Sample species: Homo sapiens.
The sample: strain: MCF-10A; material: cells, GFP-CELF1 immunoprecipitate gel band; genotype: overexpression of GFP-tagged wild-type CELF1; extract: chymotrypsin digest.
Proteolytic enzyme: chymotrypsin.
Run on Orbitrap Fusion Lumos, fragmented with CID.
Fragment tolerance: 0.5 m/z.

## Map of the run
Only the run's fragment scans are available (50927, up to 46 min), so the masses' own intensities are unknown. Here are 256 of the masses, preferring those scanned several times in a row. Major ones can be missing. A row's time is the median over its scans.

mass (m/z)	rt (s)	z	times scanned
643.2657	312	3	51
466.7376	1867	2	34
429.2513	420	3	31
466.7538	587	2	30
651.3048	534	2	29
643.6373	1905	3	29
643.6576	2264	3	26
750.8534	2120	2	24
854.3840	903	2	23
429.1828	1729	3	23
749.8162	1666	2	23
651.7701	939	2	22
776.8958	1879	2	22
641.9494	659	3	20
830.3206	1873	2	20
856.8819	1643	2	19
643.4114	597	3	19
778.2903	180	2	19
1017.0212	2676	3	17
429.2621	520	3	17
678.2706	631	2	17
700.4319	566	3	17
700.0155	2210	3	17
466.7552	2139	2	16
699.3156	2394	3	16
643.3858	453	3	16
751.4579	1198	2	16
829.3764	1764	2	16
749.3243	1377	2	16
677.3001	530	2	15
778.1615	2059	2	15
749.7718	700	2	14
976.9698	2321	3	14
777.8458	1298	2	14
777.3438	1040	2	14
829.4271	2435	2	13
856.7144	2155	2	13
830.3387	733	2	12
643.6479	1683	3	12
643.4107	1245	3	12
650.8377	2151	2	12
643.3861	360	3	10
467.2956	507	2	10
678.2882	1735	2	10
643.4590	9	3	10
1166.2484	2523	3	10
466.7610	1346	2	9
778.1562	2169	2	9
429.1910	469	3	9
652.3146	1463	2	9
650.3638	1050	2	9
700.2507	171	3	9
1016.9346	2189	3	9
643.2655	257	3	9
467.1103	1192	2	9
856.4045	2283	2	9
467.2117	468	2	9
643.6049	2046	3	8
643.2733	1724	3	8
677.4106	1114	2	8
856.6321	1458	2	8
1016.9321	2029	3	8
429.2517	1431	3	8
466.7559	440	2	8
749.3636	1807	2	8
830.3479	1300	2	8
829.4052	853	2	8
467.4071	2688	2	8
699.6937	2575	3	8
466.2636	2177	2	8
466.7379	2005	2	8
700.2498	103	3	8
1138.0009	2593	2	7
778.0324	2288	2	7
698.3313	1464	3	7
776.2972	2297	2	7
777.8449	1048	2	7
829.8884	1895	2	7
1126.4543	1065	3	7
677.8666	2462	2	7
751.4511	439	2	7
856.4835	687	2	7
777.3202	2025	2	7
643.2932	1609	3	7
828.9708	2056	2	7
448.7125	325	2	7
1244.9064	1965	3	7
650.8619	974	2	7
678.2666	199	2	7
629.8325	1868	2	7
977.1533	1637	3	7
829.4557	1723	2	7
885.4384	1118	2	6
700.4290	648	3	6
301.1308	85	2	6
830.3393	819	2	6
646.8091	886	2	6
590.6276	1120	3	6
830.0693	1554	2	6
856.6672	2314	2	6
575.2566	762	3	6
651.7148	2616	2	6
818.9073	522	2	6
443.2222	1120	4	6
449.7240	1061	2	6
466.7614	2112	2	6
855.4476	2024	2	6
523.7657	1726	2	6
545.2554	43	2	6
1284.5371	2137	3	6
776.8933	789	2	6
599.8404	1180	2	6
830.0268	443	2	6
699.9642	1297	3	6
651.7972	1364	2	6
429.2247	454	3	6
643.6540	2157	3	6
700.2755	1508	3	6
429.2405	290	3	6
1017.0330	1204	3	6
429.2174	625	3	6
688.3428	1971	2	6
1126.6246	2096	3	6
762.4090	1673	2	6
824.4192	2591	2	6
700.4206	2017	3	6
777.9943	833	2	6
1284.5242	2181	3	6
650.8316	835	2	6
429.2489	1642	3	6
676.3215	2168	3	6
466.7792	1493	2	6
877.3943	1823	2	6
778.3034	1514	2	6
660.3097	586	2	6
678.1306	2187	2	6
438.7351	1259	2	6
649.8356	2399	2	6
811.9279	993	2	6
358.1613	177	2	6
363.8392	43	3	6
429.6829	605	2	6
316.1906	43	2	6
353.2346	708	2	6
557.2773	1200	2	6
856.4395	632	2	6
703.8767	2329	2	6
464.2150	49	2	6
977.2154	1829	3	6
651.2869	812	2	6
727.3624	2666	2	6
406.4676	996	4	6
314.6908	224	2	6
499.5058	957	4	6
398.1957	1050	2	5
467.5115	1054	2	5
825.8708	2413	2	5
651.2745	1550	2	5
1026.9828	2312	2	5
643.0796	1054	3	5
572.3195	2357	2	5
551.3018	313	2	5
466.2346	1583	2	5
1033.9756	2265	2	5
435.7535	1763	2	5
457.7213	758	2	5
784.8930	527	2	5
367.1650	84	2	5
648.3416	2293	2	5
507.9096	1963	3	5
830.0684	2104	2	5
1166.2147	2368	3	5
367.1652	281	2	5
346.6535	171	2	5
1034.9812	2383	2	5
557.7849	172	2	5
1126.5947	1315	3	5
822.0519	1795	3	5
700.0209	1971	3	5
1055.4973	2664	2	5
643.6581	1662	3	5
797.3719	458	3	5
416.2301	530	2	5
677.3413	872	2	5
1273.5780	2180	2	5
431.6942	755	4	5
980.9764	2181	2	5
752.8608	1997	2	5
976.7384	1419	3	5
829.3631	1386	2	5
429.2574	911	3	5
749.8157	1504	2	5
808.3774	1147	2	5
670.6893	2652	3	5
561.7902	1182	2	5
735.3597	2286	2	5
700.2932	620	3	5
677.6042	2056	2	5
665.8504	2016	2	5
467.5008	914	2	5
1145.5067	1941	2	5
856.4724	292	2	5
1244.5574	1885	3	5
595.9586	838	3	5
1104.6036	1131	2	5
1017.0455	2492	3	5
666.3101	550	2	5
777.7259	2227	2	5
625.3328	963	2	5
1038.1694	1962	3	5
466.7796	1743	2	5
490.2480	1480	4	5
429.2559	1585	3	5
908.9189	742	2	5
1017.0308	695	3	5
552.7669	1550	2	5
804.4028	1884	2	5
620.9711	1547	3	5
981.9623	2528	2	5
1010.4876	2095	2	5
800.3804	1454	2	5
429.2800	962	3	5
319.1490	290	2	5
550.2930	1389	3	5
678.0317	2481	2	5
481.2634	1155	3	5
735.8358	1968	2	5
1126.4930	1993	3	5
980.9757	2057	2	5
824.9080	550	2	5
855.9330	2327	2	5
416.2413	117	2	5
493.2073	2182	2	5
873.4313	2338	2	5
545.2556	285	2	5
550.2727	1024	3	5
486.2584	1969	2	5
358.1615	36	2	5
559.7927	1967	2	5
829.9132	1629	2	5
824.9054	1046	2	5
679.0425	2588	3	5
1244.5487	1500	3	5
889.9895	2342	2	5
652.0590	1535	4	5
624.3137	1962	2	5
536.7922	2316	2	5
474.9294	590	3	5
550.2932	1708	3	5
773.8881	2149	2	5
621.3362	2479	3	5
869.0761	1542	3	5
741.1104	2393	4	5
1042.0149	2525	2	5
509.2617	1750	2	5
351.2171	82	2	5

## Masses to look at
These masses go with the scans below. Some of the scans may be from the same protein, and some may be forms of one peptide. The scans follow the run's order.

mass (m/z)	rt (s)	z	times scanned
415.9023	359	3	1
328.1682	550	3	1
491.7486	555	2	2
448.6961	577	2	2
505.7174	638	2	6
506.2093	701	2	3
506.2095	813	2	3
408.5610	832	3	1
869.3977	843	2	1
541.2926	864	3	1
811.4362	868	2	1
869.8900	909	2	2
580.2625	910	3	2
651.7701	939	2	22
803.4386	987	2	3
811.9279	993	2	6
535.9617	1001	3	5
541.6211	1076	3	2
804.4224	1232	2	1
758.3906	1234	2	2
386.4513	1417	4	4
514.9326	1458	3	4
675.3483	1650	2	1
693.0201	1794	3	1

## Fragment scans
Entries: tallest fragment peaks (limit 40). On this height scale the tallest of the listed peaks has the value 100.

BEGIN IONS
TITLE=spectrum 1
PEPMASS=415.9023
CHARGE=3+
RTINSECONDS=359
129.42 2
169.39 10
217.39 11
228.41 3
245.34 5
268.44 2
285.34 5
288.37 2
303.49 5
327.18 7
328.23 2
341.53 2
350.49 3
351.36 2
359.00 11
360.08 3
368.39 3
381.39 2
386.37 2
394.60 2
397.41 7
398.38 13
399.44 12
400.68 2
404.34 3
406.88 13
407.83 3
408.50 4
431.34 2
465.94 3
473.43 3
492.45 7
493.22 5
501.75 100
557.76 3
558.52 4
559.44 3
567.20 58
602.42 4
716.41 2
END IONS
Assignment: IMADKQKNGIK
Posterior probability: 99%
What each peak is: 217.39: a2, 245.34: b2, 288.37: a3, 501.75: y9²⁺, 567.20: y10²⁺

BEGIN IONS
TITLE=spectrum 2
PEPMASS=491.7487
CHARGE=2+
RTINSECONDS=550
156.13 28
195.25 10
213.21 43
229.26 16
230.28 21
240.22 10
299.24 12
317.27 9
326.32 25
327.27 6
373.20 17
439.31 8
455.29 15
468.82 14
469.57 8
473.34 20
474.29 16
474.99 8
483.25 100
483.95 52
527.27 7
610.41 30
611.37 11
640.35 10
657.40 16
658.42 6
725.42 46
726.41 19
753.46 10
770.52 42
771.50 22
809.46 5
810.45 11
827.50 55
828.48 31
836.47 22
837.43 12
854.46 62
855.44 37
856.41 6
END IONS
Assignment: KEDGNILGH
Posterior probability: 99%
What each peak is: 156.13: y1, 195.25: y2-H2O, 213.21: y2, 230.28: a2, 240.22: b2-H2O, 326.32: y3, 373.20: b3, 439.31: y4, 527.27: b5-NH3, 610.41: y6, 611.37: y6+i, 640.35: b6-NH3, 657.40: b6, 658.42: b6+i, 725.42: y7, 726.41: y7+i, 753.46: b7-NH3, 770.52: b7, 771.50: b7+i, 809.46: b8-H2O, 810.45: b8-NH3, 827.50: b8, 828.48: b8+i, 836.47: y8-H2O, 854.46: y8, 855.44: y8+i

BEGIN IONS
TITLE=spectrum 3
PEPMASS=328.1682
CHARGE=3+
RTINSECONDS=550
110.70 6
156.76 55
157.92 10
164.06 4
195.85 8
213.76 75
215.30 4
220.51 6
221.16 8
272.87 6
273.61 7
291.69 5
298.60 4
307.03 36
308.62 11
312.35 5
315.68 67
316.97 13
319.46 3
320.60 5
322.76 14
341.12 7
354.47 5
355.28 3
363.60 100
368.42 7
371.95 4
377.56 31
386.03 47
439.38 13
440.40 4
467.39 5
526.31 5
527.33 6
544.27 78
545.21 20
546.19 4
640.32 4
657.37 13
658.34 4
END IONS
Assignment: KEDGNILGH
Posterior probability: 98%
What each peak is: 272.87: b5²⁺, 363.60: y7²⁺, 386.03: b7²⁺, 439.38: y4, 440.40: y4+i, 526.31: b5-H2O, 544.27: b5, 545.21: b5+i, 657.37: b6, 658.34: b6+i

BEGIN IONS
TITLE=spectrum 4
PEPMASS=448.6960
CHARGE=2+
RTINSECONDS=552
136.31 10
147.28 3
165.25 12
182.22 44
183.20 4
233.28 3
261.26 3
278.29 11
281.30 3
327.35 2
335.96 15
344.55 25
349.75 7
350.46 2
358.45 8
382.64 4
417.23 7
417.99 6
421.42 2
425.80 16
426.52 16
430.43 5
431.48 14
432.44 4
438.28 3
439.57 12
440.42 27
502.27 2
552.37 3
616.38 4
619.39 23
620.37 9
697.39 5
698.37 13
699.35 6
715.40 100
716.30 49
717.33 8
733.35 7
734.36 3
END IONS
Assignment: YNSHNVY
Posterior probability: 99%
What each peak is: 182.22: y1, 261.26: b2-NH3, 278.29: b2, 281.30: y2, 358.45: b6²⁺ or y6-H2O²⁺, 439.57: prec-H2O²⁺, 502.27: b4, 616.38: b5, 619.39: y5, 620.37: y5+i, 697.39: b6-H2O, 698.37: b6-NH3, 699.35: b6-NH3+i, 715.40: b6, 716.30: b6+i, 733.35: y6, 734.36: y6+i

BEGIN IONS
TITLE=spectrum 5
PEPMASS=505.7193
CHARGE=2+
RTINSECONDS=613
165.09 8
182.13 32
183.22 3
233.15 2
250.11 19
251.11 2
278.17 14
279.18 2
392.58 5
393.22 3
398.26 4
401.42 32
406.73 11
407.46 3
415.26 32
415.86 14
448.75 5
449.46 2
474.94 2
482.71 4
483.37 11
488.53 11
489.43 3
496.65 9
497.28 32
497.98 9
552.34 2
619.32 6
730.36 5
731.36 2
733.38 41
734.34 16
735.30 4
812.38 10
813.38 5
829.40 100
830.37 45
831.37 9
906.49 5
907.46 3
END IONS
Against scan 4, the neutral mass is about 114.05 Da heavier. The peaks in common include that scan's y1, y5 and y6. Moved by the same mass: scan 4's b5 to 730.36 (b6 here), b6 to 829.40 (b7 here).
Assignment: NYNSHNVY
Posterior probability: 99%
What each peak is: 165.09: y1-NH3, 182.13: y1, 250.11: a2, 278.17: b2, 415.26: b7²⁺, 448.75: y7²⁺, 496.65: prec-H2O²⁺, 619.32: y5, 730.36: b6, 731.36: b6+i, 733.38: y6, 734.34: y6+i, 812.38: b7-NH3, 813.38: b7-NH3+i, 829.40: b7, 830.37: b7+i

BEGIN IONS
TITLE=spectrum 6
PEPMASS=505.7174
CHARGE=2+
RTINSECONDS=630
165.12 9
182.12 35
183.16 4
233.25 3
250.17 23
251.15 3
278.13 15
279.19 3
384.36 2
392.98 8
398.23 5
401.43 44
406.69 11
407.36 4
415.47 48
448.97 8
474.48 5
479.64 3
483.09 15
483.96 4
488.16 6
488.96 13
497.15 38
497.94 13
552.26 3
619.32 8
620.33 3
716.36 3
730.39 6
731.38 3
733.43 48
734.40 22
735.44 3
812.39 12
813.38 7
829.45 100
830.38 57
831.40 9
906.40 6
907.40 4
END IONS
Same precursor as scan 5 and at about the same time. Shared peaks include scan 5's b2, b6, b7, b7²⁺, y1, y5, y6 and y7²⁺.
Assignment: NYNSHNVY
Posterior probability: 99%
What each peak is: 165.12: y1-NH3, 182.12: y1, 250.17: a2, 278.13: b2, 415.47: b7²⁺, 448.97: y7²⁺, 497.15: prec-H2O²⁺, 619.32: y5, 620.33: y5+i, 716.36: y6-NH3, 730.39: b6, 731.38: b6+i, 733.43: y6, 734.40: y6+i, 812.39: b7-NH3, 813.38: b7-NH3+i, 829.45: b7, 830.38: b7+i

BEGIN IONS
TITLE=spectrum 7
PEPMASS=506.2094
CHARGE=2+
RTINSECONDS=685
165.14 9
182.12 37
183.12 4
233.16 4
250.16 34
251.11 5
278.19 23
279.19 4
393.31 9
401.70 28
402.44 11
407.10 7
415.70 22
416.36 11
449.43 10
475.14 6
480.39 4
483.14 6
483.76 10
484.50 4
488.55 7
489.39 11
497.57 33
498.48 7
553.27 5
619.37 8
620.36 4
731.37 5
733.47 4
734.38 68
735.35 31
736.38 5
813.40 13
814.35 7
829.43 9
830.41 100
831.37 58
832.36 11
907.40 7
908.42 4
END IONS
Against scan 5, this peptide measures about 0.98 Da heavier. Shared peaks include scan 5's b2, b7²⁺, y1 and y5.
Assignment: NYN[Deamidated]SHNVY
Posterior probability: 90%
What each peak is: 165.14: y1-NH3, 182.12: y1, 250.16: a2, 278.19: b2, 393.31: b3, 415.70: b7²⁺, 449.43: y7²⁺, 480.39: b4, 497.57: prec-H2O²⁺, 619.37: y5, 620.36: y5+i, 731.37: b6, 734.38: y6, 735.35: y6+i, 813.40: b7-NH3, 814.35: b7-NH3+i, 830.41: b7, 831.37: b7+i

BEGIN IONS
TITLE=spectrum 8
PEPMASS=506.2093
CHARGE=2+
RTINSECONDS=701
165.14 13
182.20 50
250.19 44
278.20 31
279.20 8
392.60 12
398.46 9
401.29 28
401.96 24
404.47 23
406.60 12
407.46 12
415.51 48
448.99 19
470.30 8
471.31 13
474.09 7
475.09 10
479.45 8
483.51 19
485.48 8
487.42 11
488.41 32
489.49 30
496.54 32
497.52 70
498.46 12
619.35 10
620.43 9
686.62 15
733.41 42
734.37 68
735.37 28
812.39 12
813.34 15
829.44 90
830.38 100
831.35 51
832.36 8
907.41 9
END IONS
Assignment: NYNSHN[Deamidated]VY
Posterior probability: 40%
Other candidates: NYN[Deamidated]SHNVY, probability 35%; N[Deamidated]YNSHNVY, probability 20%
Localization is not certain.
What each peak is under the best match: 182.20: y1, 250.19: a2, 278.20: b2, 479.45: b4, 497.52: prec-H2O²⁺, 734.37: y6, 735.37: y6+i, 812.39: b7-H2O, 813.34: b7-NH3, 830.38: b7, 831.35: b7+i

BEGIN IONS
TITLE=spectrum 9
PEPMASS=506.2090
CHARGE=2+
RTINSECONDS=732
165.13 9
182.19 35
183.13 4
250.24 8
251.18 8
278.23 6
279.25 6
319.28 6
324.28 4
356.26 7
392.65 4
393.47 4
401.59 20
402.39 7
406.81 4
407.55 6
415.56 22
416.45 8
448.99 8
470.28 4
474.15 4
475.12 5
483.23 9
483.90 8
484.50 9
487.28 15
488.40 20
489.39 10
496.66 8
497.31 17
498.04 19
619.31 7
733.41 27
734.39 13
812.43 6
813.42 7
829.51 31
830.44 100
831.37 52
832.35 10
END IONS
The same precursor as scan 7. A modification may sit on another residue here, which would move the fragments between the two sites. Recurring here: scan 7's b7, y1, y5 and y7²⁺.
Assignment: N[Deamidated]YNSHNVY
Posterior probability: 70%
Other candidates: NYN[Deamidated]SHNVY, probability 25%
Localization is not certain.
What each peak is under the best match: 165.13: y1-NH3, 182.19: y1, 251.18: a2, 448.99: y7²⁺, 497.31: prec-H2O²⁺, 619.31: y5, 733.41: y6, 734.39: y6+i, 812.43: b7-H2O, 813.42: b7-NH3, 830.44: b7, 831.37: b7+i

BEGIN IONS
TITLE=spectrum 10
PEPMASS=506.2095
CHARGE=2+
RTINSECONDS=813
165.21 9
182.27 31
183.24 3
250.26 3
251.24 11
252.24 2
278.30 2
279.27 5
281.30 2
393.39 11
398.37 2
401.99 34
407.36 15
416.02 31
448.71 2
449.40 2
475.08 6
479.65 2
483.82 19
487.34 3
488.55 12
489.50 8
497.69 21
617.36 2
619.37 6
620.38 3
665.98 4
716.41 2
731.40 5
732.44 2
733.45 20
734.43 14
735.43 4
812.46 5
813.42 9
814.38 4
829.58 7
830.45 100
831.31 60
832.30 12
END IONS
Same precursor as scan 7, but 2 min later. A modification may sit on another residue here, which would move the fragments between the two sites. Recurring here: scan 7's b3, b6, b7, b7²⁺, y1 and y5.
Assignment: N[Deamidated]YNSHNVY
Posterior probability: 90%
Other candidates: NYN[Deamidated]SHNVY, probability 5%
Localization is not certain.
What each peak is under the best match: 165.21: y1-NH3, 182.27: y1, 251.24: a2, 279.27: b2, 281.30: y2, 393.39: b3, 416.02: b7²⁺, 617.36: b5, 619.37: y5, 620.38: y5+i, 716.41: y6-NH3, 731.40: b6, 732.44: b6+i, 733.45: y6, 812.46: b7-H2O, 813.42: b7-NH3, 814.38: b7-NH3+i, 830.45: b7, 831.31: b7+i

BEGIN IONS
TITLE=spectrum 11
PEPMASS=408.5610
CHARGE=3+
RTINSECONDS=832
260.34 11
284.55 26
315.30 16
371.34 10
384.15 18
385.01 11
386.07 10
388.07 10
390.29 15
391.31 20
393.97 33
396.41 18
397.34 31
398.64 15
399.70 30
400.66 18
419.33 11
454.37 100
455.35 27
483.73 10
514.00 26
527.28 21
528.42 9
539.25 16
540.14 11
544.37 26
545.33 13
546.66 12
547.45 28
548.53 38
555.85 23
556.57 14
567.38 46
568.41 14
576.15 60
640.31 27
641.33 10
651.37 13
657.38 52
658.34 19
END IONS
Against scan 2, this peptide measures about 241.18 Da heavier. The peaks in common include scan 2's b6. Shifted by that mass: scan 2's y1 to 397.34 (y3 here), y2 to 454.37 (y4 here), y3 to 567.38 (y5 here).
Assignment: KEDGNILGHKL
Posterior probability: 99%
What each peak is: 260.34: y2, 284.55: y5²⁺ or y8³⁺, 397.34: y3, 454.37: y4, 455.35: y4+i, 544.37: b5, 545.33: b5+i, 548.53: y10²⁺, 567.38: y5, 568.41: y5+i, 657.38: b6, 658.34: b6+i

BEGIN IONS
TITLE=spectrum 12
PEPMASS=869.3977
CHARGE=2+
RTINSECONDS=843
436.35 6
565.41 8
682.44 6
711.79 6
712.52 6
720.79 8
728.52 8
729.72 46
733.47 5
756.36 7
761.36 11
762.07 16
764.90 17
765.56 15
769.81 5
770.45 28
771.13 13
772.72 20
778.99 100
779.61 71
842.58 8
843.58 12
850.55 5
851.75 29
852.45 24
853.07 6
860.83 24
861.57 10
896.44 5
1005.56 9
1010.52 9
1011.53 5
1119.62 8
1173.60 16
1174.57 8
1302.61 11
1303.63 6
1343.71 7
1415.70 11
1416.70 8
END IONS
Relative to scan 5, the neutral mass is about 727.36 Da heavier. The peaks in common include scan 5's y6. Shifted by that mass, divided by the ion's charge: that scan's b2 to 1005.56 (b8 here), b7²⁺ to 778.99 (b13²⁺ here).
Assignment: GHKLEYNYNSHNVY
Posterior probability: 99%
What each peak is: 436.35: b4, 565.41: b5, 728.52: b6, 729.72: b12²⁺, 733.47: y6, 772.72: y12²⁺, 778.99: b13²⁺, 842.58: b7, 860.83: prec-H2O²⁺, 896.44: y7, 1005.56: b8, 1010.52: y8, 1011.53: y8+i, 1119.62: b9, 1173.60: y9, 1174.57: y9+i, 1302.61: y10, 1303.63: y10+i, 1343.71: b11, 1415.70: y11, 1416.70: y11+i

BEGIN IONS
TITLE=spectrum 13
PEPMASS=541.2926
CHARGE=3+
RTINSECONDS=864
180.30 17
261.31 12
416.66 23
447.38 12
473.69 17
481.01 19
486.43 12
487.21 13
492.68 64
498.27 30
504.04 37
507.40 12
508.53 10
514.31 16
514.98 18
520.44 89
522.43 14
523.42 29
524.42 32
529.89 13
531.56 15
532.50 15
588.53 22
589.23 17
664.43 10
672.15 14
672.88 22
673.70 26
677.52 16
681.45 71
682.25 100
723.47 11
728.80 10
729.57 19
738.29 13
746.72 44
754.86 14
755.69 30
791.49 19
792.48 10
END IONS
Assignment: IM[Oxidation]ADKQKNGIKVNF
Posterior probability: 99%
What each peak is: 261.31: b2, 416.66: b7²⁺, 447.38: b4, 473.69: b8²⁺, 486.43: b13³⁺, 504.04: y13³⁺, 507.40: y4, 524.42: y9²⁺, 588.53: y10²⁺, 672.15: b12²⁺, 677.52: y6, 681.45: y12²⁺, 728.80: b13²⁺, 754.86: y13²⁺, 791.49: y7, 792.48: y7+i

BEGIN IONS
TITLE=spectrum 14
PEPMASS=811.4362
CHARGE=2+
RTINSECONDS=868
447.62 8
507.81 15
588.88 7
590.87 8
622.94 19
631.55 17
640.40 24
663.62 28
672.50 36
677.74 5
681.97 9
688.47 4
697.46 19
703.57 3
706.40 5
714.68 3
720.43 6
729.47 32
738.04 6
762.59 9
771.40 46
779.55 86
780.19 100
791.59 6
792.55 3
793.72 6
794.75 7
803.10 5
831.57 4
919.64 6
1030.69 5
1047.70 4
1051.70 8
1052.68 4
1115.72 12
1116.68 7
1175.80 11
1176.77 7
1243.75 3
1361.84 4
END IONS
Assignment: IM[Oxidation]ADKQKNGIKVNF
Posterior probability: 99%
What each peak is: 677.74: y6, 703.57: b6, 791.59: y7, 792.55: y7+i, 831.57: b7, 919.64: y8, 1030.69: y9-NH3, 1047.70: y9, 1115.72: b10, 1116.68: b10+i, 1175.80: y10, 1176.77: y10+i, 1243.75: b11, 1361.84: y12

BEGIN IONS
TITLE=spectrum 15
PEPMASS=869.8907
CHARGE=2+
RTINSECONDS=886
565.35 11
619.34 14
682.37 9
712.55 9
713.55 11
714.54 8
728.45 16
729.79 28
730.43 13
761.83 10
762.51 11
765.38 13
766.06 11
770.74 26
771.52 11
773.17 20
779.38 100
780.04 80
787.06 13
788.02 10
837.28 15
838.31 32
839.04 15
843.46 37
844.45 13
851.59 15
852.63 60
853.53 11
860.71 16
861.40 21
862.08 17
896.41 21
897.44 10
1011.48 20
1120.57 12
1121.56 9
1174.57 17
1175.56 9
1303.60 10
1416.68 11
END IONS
Compared with scan 12, this peptide measures about 0.99 Da heavier. Shared peaks include scan 12's b5, b6, b13²⁺, y7 and y12²⁺.
Assignment: GHKLEYN[Deamidated]YNSHNVY
Posterior probability: 85%
Other candidates: GHKLEYNYN[Deamidated]SHNVY, probability 10%
Localization is not certain.
What each peak is under the best match: 565.35: b5, 619.34: y5, 728.45: b6, 773.17: y12²⁺, 779.38: b13²⁺, 843.46: b7, 844.45: b7+i, 896.41: y7, 897.44: y7+i, 1011.48: y8, 1120.57: b9, 1121.56: b9+i, 1174.57: y9, 1175.56: y9+i, 1303.60: y10, 1416.68: y11

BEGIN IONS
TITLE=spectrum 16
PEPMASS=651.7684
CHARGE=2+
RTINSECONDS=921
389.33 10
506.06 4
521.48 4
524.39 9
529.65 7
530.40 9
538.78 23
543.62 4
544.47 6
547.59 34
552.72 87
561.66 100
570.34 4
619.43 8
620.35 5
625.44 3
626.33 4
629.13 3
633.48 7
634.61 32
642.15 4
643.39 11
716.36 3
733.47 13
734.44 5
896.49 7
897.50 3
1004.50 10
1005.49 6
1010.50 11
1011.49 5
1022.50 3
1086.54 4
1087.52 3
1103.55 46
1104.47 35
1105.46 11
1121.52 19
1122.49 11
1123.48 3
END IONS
Relative to scan 5, the neutral mass is about 292.10 Da heavier. Shared peaks include scan 5's y5 and y6. Moved by the same mass, divided by the ion's charge: scan 5's b2 to 570.34 (b4 here), b6 to 1022.50 (b8 here), b7 to 1121.52 (b9 here), b7²⁺ to 561.66 (b9²⁺ here).
Assignment: EYNYNSHNVY
Posterior probability: 99%
What each peak is: 389.33: b3-H2O, 561.66: b9²⁺, 570.34: b4, 619.43: y5, 716.36: y6-NH3, 733.47: y6, 734.44: y6+i, 896.49: y7, 897.50: y7+i, 1004.50: b8-H2O, 1010.50: y8, 1011.49: y8+i, 1022.50: b8, 1103.55: b9-H2O, 1104.47: b9-H2O+i, 1121.52: b9, 1122.49: b9+i

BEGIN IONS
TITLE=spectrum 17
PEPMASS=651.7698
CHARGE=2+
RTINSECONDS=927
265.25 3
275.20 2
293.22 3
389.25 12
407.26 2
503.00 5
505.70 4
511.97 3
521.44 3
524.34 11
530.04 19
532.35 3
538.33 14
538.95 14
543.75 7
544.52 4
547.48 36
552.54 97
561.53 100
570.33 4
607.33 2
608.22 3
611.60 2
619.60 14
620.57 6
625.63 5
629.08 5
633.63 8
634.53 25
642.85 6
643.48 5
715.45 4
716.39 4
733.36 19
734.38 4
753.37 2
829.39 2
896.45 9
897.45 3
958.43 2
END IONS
The same precursor as scan 16 and at about the same time. Recurring here: that scan's b4, b9²⁺, y5, y6 and y7.
Assignment: EYNYNSHNVY
Posterior probability: 99%
What each peak is: 265.25: a2, 275.20: b2-H2O, 293.22: b2, 389.25: b3-H2O, 407.26: b3, 532.35: y4, 552.54: b9-H2O²⁺ or b4-H2O, 561.53: b9²⁺, 570.33: b4, 619.60: y5, 620.57: y5+i, 642.85: prec-H2O²⁺, 715.45: y6-H2O, 716.39: y6-NH3, 733.36: y6, 734.38: y6+i, 753.37: b6-H2O, 896.45: y7, 897.45: y7+i

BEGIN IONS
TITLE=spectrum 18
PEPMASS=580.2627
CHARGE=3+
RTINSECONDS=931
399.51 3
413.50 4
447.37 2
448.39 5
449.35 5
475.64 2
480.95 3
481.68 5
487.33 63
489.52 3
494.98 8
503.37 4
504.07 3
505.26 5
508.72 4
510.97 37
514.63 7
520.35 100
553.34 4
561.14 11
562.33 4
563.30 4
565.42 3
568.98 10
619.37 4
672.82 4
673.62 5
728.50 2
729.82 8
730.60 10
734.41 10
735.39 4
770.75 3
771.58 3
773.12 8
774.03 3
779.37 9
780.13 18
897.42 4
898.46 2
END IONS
Same neutral mass as scan 15, in a different charge state. A modification may sit on another residue here, which would move the fragments between the two sites. Shared peaks include that scan's b5, b6, b13²⁺ and y5.
Assignment: GHKLEYNYN[Deamidated]SHNVY
Posterior probability: 90%
What each peak is: 487.33: b12³⁺, 503.37: b8²⁺, 520.35: b13³⁺, 561.14: b9²⁺, 565.42: b5, 619.37: y5, 672.82: b11²⁺, 728.50: b6, 729.82: b12²⁺, 734.41: y6, 735.39: y6+i, 779.37: b13²⁺, 897.42: y7, 898.46: y7+i

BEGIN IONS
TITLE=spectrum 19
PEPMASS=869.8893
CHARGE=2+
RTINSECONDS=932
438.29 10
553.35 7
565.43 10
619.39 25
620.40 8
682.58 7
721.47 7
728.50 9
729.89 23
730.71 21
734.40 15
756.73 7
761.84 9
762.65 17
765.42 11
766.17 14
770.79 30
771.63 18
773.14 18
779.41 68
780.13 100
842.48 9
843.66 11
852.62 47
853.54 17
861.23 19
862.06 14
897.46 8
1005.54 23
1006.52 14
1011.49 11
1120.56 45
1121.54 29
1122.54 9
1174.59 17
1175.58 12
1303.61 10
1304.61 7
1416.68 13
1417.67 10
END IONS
Same neutral mass as scan 18, in a different charge state and at about the same time. The peaks in common include that scan's b5, b6, b12²⁺, b13²⁺, y5, y6 and y7.
Assignment: GHKLEYNYN[Deamidated]SHNVY
Posterior probability: 95%
Other candidates: GHKLEYNYNSHN[Deamidated]VY, probability 5%
Localization is not certain.
What each peak is under the best match: 565.43: b5, 619.39: y5, 620.40: y5+i, 728.50: b6, 729.89: b12²⁺, 734.40: y6, 773.14: y12²⁺, 779.41: b13²⁺, 842.48: b7, 861.23: prec-H2O²⁺, 897.46: y7, 1005.54: b8, 1006.52: b8+i, 1011.49: y8, 1120.56: b9, 1121.54: b9+i, 1174.59: y9, 1175.58: y9+i, 1303.61: y10, 1304.61: y10+i, 1416.68: y11, 1417.67: y11+i

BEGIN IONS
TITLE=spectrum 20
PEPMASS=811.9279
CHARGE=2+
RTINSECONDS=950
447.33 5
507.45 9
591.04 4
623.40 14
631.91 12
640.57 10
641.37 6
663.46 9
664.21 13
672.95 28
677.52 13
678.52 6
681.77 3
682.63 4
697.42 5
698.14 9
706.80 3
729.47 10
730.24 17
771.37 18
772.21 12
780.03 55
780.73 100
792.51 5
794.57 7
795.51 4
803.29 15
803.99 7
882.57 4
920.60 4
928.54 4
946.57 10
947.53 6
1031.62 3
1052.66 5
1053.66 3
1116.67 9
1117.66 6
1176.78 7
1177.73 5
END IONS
Against scan 13, this peptide measures about 0.99 Da heavier. The peaks in common include scan 13's b4, y4 and y6.
Assignment: IM[Oxidation]ADKQKN[Deamidated]GIKVNF
Posterior probability: 99%
What each peak is: 447.33: b4, 507.45: y4, 677.52: y6, 678.52: y6+i, 729.47: b13²⁺, 792.51: y7, 803.29: prec-H2O²⁺, 920.60: y8, 928.54: b8-H2O, 946.57: b8, 947.53: b8+i, 1031.62: y9-NH3, 1116.67: b10, 1117.66: b10+i, 1176.78: y10, 1177.73: y10+i

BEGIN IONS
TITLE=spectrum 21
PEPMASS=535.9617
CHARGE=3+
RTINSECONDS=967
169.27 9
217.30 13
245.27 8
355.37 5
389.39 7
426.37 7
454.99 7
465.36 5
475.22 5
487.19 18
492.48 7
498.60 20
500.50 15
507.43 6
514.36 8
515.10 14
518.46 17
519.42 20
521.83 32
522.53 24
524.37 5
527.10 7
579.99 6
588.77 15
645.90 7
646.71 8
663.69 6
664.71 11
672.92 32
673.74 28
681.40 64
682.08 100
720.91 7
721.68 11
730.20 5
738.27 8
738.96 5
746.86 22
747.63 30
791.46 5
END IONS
Compared with scan 13, this peptide measures about 15.99 Da lighter. Shared peaks include that scan's y4, y7, y9²⁺, y10²⁺ and y12²⁺. Shifted by that mass, divided by the ion's charge: scan 13's b2 to 245.27, b8²⁺ to 465.36, b13²⁺ to 720.91, y13²⁺ to 746.86, y13³⁺ to 498.60.
Assignment: IMADKQKNGIKVNF
Posterior probability: 99%
What each peak is: 245.27: b2, 465.36: b8²⁺, 498.60: y13³⁺, 507.43: y4, 524.37: y9²⁺, 588.77: y10²⁺, 645.90: y11²⁺, 681.40: y12²⁺, 720.91: b13²⁺, 746.86: y13²⁺, 791.46: y7

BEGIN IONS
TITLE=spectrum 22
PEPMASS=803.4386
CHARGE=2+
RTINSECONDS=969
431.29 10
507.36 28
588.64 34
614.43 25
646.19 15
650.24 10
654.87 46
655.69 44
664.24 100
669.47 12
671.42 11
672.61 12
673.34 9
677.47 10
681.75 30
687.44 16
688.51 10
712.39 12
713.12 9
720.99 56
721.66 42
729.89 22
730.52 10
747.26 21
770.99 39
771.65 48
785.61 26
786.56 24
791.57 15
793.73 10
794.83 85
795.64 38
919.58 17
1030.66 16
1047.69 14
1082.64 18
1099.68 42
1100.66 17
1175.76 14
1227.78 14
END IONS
Same neutral mass as scan 21, at another charge and at about the same time. The peaks in common include that scan's b13²⁺, y4, y7, y10²⁺, y11²⁺, y12²⁺ and y13²⁺.
Assignment: IMADKQKNGIKVNF
Posterior probability: 99%
What each peak is: 431.29: b4, 507.36: y4, 588.64: y10²⁺, 614.43: b11²⁺, 646.19: y11²⁺, 664.24: b12²⁺, 669.47: b6-H2O, 672.61: y12-H2O²⁺, 677.47: y6, 681.75: y12²⁺, 687.44: b6, 688.51: b6+i, 720.99: b13²⁺, 747.26: y13²⁺, 791.57: y7, 794.83: prec-H2O²⁺, 919.58: y8, 1030.66: y9-NH3, 1047.69: y9, 1082.64: b10-NH3, 1099.68: b10, 1100.66: b10+i, 1175.76: y10, 1227.78: b11

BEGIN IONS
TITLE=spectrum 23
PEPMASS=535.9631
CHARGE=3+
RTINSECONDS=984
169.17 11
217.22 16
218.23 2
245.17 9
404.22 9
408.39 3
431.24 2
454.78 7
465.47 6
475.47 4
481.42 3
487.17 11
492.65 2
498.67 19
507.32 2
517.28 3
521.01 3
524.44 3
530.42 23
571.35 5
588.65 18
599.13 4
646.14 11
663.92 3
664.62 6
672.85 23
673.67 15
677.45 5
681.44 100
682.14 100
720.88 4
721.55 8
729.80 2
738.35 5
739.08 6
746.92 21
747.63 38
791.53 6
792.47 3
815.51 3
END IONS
The same precursor as scan 21 and at about the same time. Recurring here: scan 21's y4, y7, y9²⁺, y10²⁺, y11²⁺, y12²⁺, y13²⁺ and y13³⁺.
Assignment: IMADKQKNGIKVNF
Posterior probability: 99%
What each peak is: 217.22: a2, 245.17: b2, 408.39: b7²⁺, 431.24: b4, 465.47: b8²⁺, 498.67: y13³⁺, 507.32: y4, 524.44: y9²⁺, 530.42: prec-H2O³⁺, 588.65: y10²⁺, 646.14: y11²⁺, 663.92: b12²⁺, 672.85: y12-H2O²⁺ or y12-NH3²⁺, 677.45: y6, 681.44: y12²⁺, 720.88: b13²⁺, 746.92: y13²⁺, 791.53: y7, 792.47: y7+i, 815.51: b7

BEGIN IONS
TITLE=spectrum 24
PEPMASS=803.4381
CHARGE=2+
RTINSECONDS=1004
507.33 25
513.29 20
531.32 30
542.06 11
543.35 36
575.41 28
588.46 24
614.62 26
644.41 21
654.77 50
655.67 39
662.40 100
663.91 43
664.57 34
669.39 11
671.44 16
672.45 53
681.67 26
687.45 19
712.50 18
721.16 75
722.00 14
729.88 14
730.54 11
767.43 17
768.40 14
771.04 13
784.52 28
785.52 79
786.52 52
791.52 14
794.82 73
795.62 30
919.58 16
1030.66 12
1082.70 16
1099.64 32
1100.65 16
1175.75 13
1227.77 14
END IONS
The same precursor as scan 22. Shared peaks include that scan's b12²⁺, b13²⁺, y4, y7, y8, y10, y10²⁺ and y12²⁺.
Assignment: IMADKQKNGIKVNF
Posterior probability: 99%
What each peak is: 507.33: y4, 531.32: a5, 588.46: y10²⁺, 614.62: b11²⁺, 663.91: b12²⁺, 669.39: b6-H2O, 681.67: y12²⁺, 687.45: b6, 721.16: b13²⁺, 791.52: y7, 794.82: prec-H2O²⁺, 919.58: y8, 1030.66: y9-NH3, 1082.70: b10-NH3, 1099.64: b10, 1100.65: b10+i, 1175.75: y10, 1227.77: b11

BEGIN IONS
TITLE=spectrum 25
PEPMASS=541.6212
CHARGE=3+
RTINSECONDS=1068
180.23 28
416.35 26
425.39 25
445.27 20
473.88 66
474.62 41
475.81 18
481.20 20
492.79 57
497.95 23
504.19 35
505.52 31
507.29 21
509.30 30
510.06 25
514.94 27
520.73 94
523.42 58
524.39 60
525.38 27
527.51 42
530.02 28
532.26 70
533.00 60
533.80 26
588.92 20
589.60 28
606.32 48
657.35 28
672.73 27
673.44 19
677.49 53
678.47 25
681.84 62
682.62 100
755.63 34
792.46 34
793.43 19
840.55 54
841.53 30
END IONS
The same neutral mass as scan 20, in a different charge state, but 2 min later. The peaks in common include that scan's y4, y6 and y7.
Assignment: IM[Oxidation]ADKQKN[Deamidated]GIKVNF
Posterior probability: 98%
What each peak is: 416.35: b7²⁺, 473.88: b8²⁺, 504.19: y13³⁺, 507.29: y4, 588.92: y10²⁺, 672.73: b12²⁺ or y12-H2O²⁺, 677.49: y6, 678.47: y6+i, 681.84: y12²⁺, 755.63: y13²⁺, 792.46: y7, 793.43: y7+i

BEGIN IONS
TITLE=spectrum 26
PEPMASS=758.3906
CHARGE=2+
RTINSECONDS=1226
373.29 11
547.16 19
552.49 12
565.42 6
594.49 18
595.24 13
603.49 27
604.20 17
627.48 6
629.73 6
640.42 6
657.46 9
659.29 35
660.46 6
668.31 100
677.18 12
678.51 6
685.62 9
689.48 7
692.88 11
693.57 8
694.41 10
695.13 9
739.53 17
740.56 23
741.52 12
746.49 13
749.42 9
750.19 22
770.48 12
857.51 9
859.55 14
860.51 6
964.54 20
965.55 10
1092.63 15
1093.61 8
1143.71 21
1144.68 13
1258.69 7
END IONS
Against scan 11, the neutral mass is about 292.11 Da heavier. The peaks in common include scan 11's b6. Moved by the same mass, divided by the ion's charge: scan 11's y2 to 552.49 (y4 here), y3 to 689.48 (y5 here), y4 to 746.49 (y6 here), y5 to 859.55 (y7 here), y10²⁺ to 694.41 (y12²⁺ here).
Assignment: KEDGNILGHKLEY
Posterior probability: 99%
What each peak is: 373.29: b3, 552.49: y4, 603.49: b11²⁺, 629.73: y11²⁺, 640.42: b6-NH3, 657.46: b6, 668.31: b12²⁺, 689.48: y5, 694.41: y12²⁺, 746.49: y6, 749.42: prec-H2O²⁺, 770.48: b7, 859.55: y7, 860.51: y7+i, 964.54: b9, 965.55: b9+i, 1092.63: b10, 1093.61: b10+i, 1143.71: y10, 1144.68: y10+i, 1258.69: y11

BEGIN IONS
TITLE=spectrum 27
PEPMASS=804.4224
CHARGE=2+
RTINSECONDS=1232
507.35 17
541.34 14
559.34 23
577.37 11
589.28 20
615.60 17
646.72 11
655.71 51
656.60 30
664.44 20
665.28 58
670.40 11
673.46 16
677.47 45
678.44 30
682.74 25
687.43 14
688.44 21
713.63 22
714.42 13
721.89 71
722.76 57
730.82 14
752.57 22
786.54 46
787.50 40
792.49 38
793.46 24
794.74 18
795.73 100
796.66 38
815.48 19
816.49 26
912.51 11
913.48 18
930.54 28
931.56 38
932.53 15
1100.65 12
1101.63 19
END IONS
Compared with scan 20, the neutral mass is about 15.01 Da lighter. The peaks in common include that scan's y4, y6 and y7. Moved by the same mass: scan 20's b8 to 931.56, b10 to 1101.63.
Assignment: IMADKQ[Deamidated]KN[Deamidated]GIKVNF
Posterior probability: 65%
Other candidates: IMADKQKN[Deamidated]GIKVN[Deamidated]F, probability 30%
Localization is not certain.
What each peak is under the best match: 507.35: y4, 541.34: b5-H2O, 559.34: b5, 670.40: b6-H2O, 677.47: y6, 688.44: b6, 792.49: y7, 793.46: y7+i, 795.73: prec-H2O²⁺, 816.49: b7, 913.48: b8-H2O, 931.56: b8, 932.53: b8+i, 1101.63: b10

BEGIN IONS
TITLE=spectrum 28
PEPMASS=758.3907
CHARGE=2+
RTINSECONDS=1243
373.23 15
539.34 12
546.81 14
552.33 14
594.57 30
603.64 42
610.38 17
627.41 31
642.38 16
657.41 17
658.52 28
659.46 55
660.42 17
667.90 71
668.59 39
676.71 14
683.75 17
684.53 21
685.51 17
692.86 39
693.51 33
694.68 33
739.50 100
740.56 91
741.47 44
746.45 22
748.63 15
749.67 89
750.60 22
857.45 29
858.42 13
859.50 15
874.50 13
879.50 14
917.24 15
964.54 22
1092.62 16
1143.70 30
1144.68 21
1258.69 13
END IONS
Same precursor as scan 26 and at about the same time. The peaks in common include scan 26's b11²⁺, b12²⁺, y4, y6, y7, y10, y11 and y12²⁺.
Assignment: KEDGNILGHKLEY
Posterior probability: 99%
What each peak is: 373.23: b3, 546.81: b10²⁺, 552.33: y4, 603.64: b11²⁺, 657.41: b6, 667.90: b12²⁺, 694.68: y12²⁺, 746.45: y6, 749.67: prec-H2O²⁺, 859.50: y7, 964.54: b9, 1092.62: b10, 1143.70: y10, 1144.68: y10+i, 1258.69: y11

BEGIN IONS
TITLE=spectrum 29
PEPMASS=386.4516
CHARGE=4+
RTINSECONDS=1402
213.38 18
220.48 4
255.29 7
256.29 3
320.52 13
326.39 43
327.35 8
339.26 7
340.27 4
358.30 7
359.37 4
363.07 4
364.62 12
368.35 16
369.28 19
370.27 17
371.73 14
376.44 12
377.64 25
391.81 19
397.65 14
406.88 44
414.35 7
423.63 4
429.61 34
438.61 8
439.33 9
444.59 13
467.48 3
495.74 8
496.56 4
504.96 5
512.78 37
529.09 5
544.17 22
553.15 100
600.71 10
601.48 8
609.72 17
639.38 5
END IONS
Against scan 2, the neutral mass is about 560.29 Da heavier. Shared peaks include scan 2's y2, y3 and y4.
Assignment: KGIDFKEDGNILGH
Posterior probability: 99%
What each peak is: 213.38: y2, 326.39: y3, 369.28: b10³⁺, 377.64: y10³⁺, 406.88: b11³⁺, 414.35: b4, 439.33: y4, 444.59: b12³⁺, 467.48: b8²⁺, 495.74: b9²⁺, 553.15: b10²⁺, 609.72: b11²⁺

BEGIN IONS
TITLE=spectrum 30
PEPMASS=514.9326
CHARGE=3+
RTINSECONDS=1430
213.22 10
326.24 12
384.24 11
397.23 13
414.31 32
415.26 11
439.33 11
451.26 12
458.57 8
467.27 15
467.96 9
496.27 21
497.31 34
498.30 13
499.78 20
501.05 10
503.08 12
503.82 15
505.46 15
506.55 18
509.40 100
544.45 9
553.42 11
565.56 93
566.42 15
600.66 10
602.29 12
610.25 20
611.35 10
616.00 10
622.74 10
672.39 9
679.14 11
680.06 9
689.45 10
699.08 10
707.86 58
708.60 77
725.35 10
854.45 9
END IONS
The same neutral mass as scan 29, at another charge and at about the same time. The peaks in common include scan 29's b4, b8²⁺, y2, y3 and y4.
Assignment: KGIDFKEDGNILGH
Posterior probability: 99%
What each peak is: 213.22: y2, 326.24: y3, 397.23: b4-NH3, 414.31: b4, 415.26: b4+i, 439.33: y4, 467.27: b8²⁺, 553.42: y5, 565.56: y10²⁺, 610.25: y6, 611.35: y6+i, 622.74: y11²⁺, 672.39: b6-NH3, 689.45: b6, 699.08: y13-H2O²⁺, 707.86: y13²⁺, 725.35: y7, 854.45: y8

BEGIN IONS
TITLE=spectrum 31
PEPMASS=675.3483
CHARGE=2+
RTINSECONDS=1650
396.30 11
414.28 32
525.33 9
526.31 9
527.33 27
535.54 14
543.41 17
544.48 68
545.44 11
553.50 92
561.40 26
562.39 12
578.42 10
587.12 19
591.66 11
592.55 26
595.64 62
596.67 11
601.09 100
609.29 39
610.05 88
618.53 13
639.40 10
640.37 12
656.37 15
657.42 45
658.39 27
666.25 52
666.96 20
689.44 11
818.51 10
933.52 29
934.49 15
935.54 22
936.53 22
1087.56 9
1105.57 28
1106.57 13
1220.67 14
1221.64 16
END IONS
Against scan 30, this peptide measures about 193.09 Da lighter. Shared peaks include scan 30's b4 and b6. Moved by the same mass, divided by the ion's charge: scan 30's y11²⁺ to 526.31 (y9²⁺ here).
Assignment: KGIDFKEDGN[Deamidated]IL
Posterior probability: 95%
What each peak is: 396.30: b4-H2O, 414.28: b4, 526.31: y9²⁺, 543.41: b5-H2O, 553.50: b10²⁺, 561.40: b5, 562.39: b5+i, 610.05: b11²⁺, 666.25: prec-H2O²⁺, 689.44: b6, 818.51: b7, 933.52: b8, 934.49: b8+i, 936.53: y8, 1087.56: b10-H2O, 1105.57: b10, 1106.57: b10+i, 1221.64: y11

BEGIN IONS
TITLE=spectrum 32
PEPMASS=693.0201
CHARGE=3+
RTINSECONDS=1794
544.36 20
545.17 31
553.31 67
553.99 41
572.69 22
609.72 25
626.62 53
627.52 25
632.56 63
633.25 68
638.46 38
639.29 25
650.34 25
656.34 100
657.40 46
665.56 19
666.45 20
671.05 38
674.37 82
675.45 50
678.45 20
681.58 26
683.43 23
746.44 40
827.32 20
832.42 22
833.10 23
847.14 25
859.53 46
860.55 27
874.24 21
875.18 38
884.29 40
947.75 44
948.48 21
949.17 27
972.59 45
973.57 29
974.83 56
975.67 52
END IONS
Relative to scan 28, this peptide measures about 561.27 Da heavier. Recurring here: that scan's y6 and y7. Moved by the same mass, divided by the ion's charge: scan 28's b11²⁺ to 884.29 (b16²⁺ here), b12²⁺ to 948.48 (b17²⁺ here), y12²⁺ to 974.83 (y17²⁺ here).
Assignment: KGIDFKEDGN[Deamidated]ILGHKLEY
Posterior probability: 90%
What each peak is: 553.31: b10²⁺, 609.72: b11²⁺, 666.45: b12²⁺, 746.44: y6, 832.42: y14²⁺, 859.53: y7, 860.55: y7+i, 884.29: b16²⁺, 948.48: b17²⁺, 972.59: y8, 973.57: y8+i, 974.83: y17²⁺

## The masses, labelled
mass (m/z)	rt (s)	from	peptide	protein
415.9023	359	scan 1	IMADKQKNGIK	GFP
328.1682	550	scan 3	KEDGNILGH	GFP
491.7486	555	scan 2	KEDGNILGH	GFP
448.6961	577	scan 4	YNSHNVY	GFP
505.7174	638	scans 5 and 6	NYNSHNVY	GFP
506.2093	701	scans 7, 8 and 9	NYN[Deamidated]SHNVY	GFP
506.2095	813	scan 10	N[Deamidated]YNSHNVY (site uncertain)	GFP
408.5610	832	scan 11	KEDGNILGHKL	GFP
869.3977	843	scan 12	GHKLEYNYNSHNVY	GFP
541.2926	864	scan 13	IM[Oxidation]ADKQKNGIKVNF	GFP
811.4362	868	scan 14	IM[Oxidation]ADKQKNGIKVNF	GFP
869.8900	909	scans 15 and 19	GHKLEYNYN[Deamidated]SHNVY (site uncertain)	GFP
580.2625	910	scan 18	GHKLEYNYN[Deamidated]SHNVY	GFP
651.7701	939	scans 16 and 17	EYNYNSHNVY	GFP
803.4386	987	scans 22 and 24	IMADKQKNGIKVNF	GFP
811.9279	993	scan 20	IM[Oxidation]ADKQKN[Deamidated]GIKVNF	GFP
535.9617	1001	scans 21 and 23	IMADKQKNGIKVNF	GFP
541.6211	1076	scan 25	IM[Oxidation]ADKQKN[Deamidated]GIKVNF	GFP
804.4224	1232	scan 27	IMADKQ[Deamidated]KN[Deamidated]GIKVNF (site uncertain)	GFP
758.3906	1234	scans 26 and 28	KEDGNILGHKLEY	GFP
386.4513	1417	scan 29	KGIDFKEDGNILGH	GFP
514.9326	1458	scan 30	KGIDFKEDGNILGH	GFP
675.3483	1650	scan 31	KGIDFKEDGN[Deamidated]IL	GFP
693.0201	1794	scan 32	KGIDFKEDGN[Deamidated]ILGHKLEY	GFP

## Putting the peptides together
- Scans 1, 2, 3, 4, 5, 6, 7, 8, 9, 10, 11, 12, 13, 14, 15, 16, 17, 18, 19, 20, 21, 22, 23, 24, 25, 26, 27, 28, 29, 30, 31 and 32: 12 peptides of Green fluorescent protein (GFP, P42212, Aequorea victoria). These scans cover residues 126-165 of its 238 residues.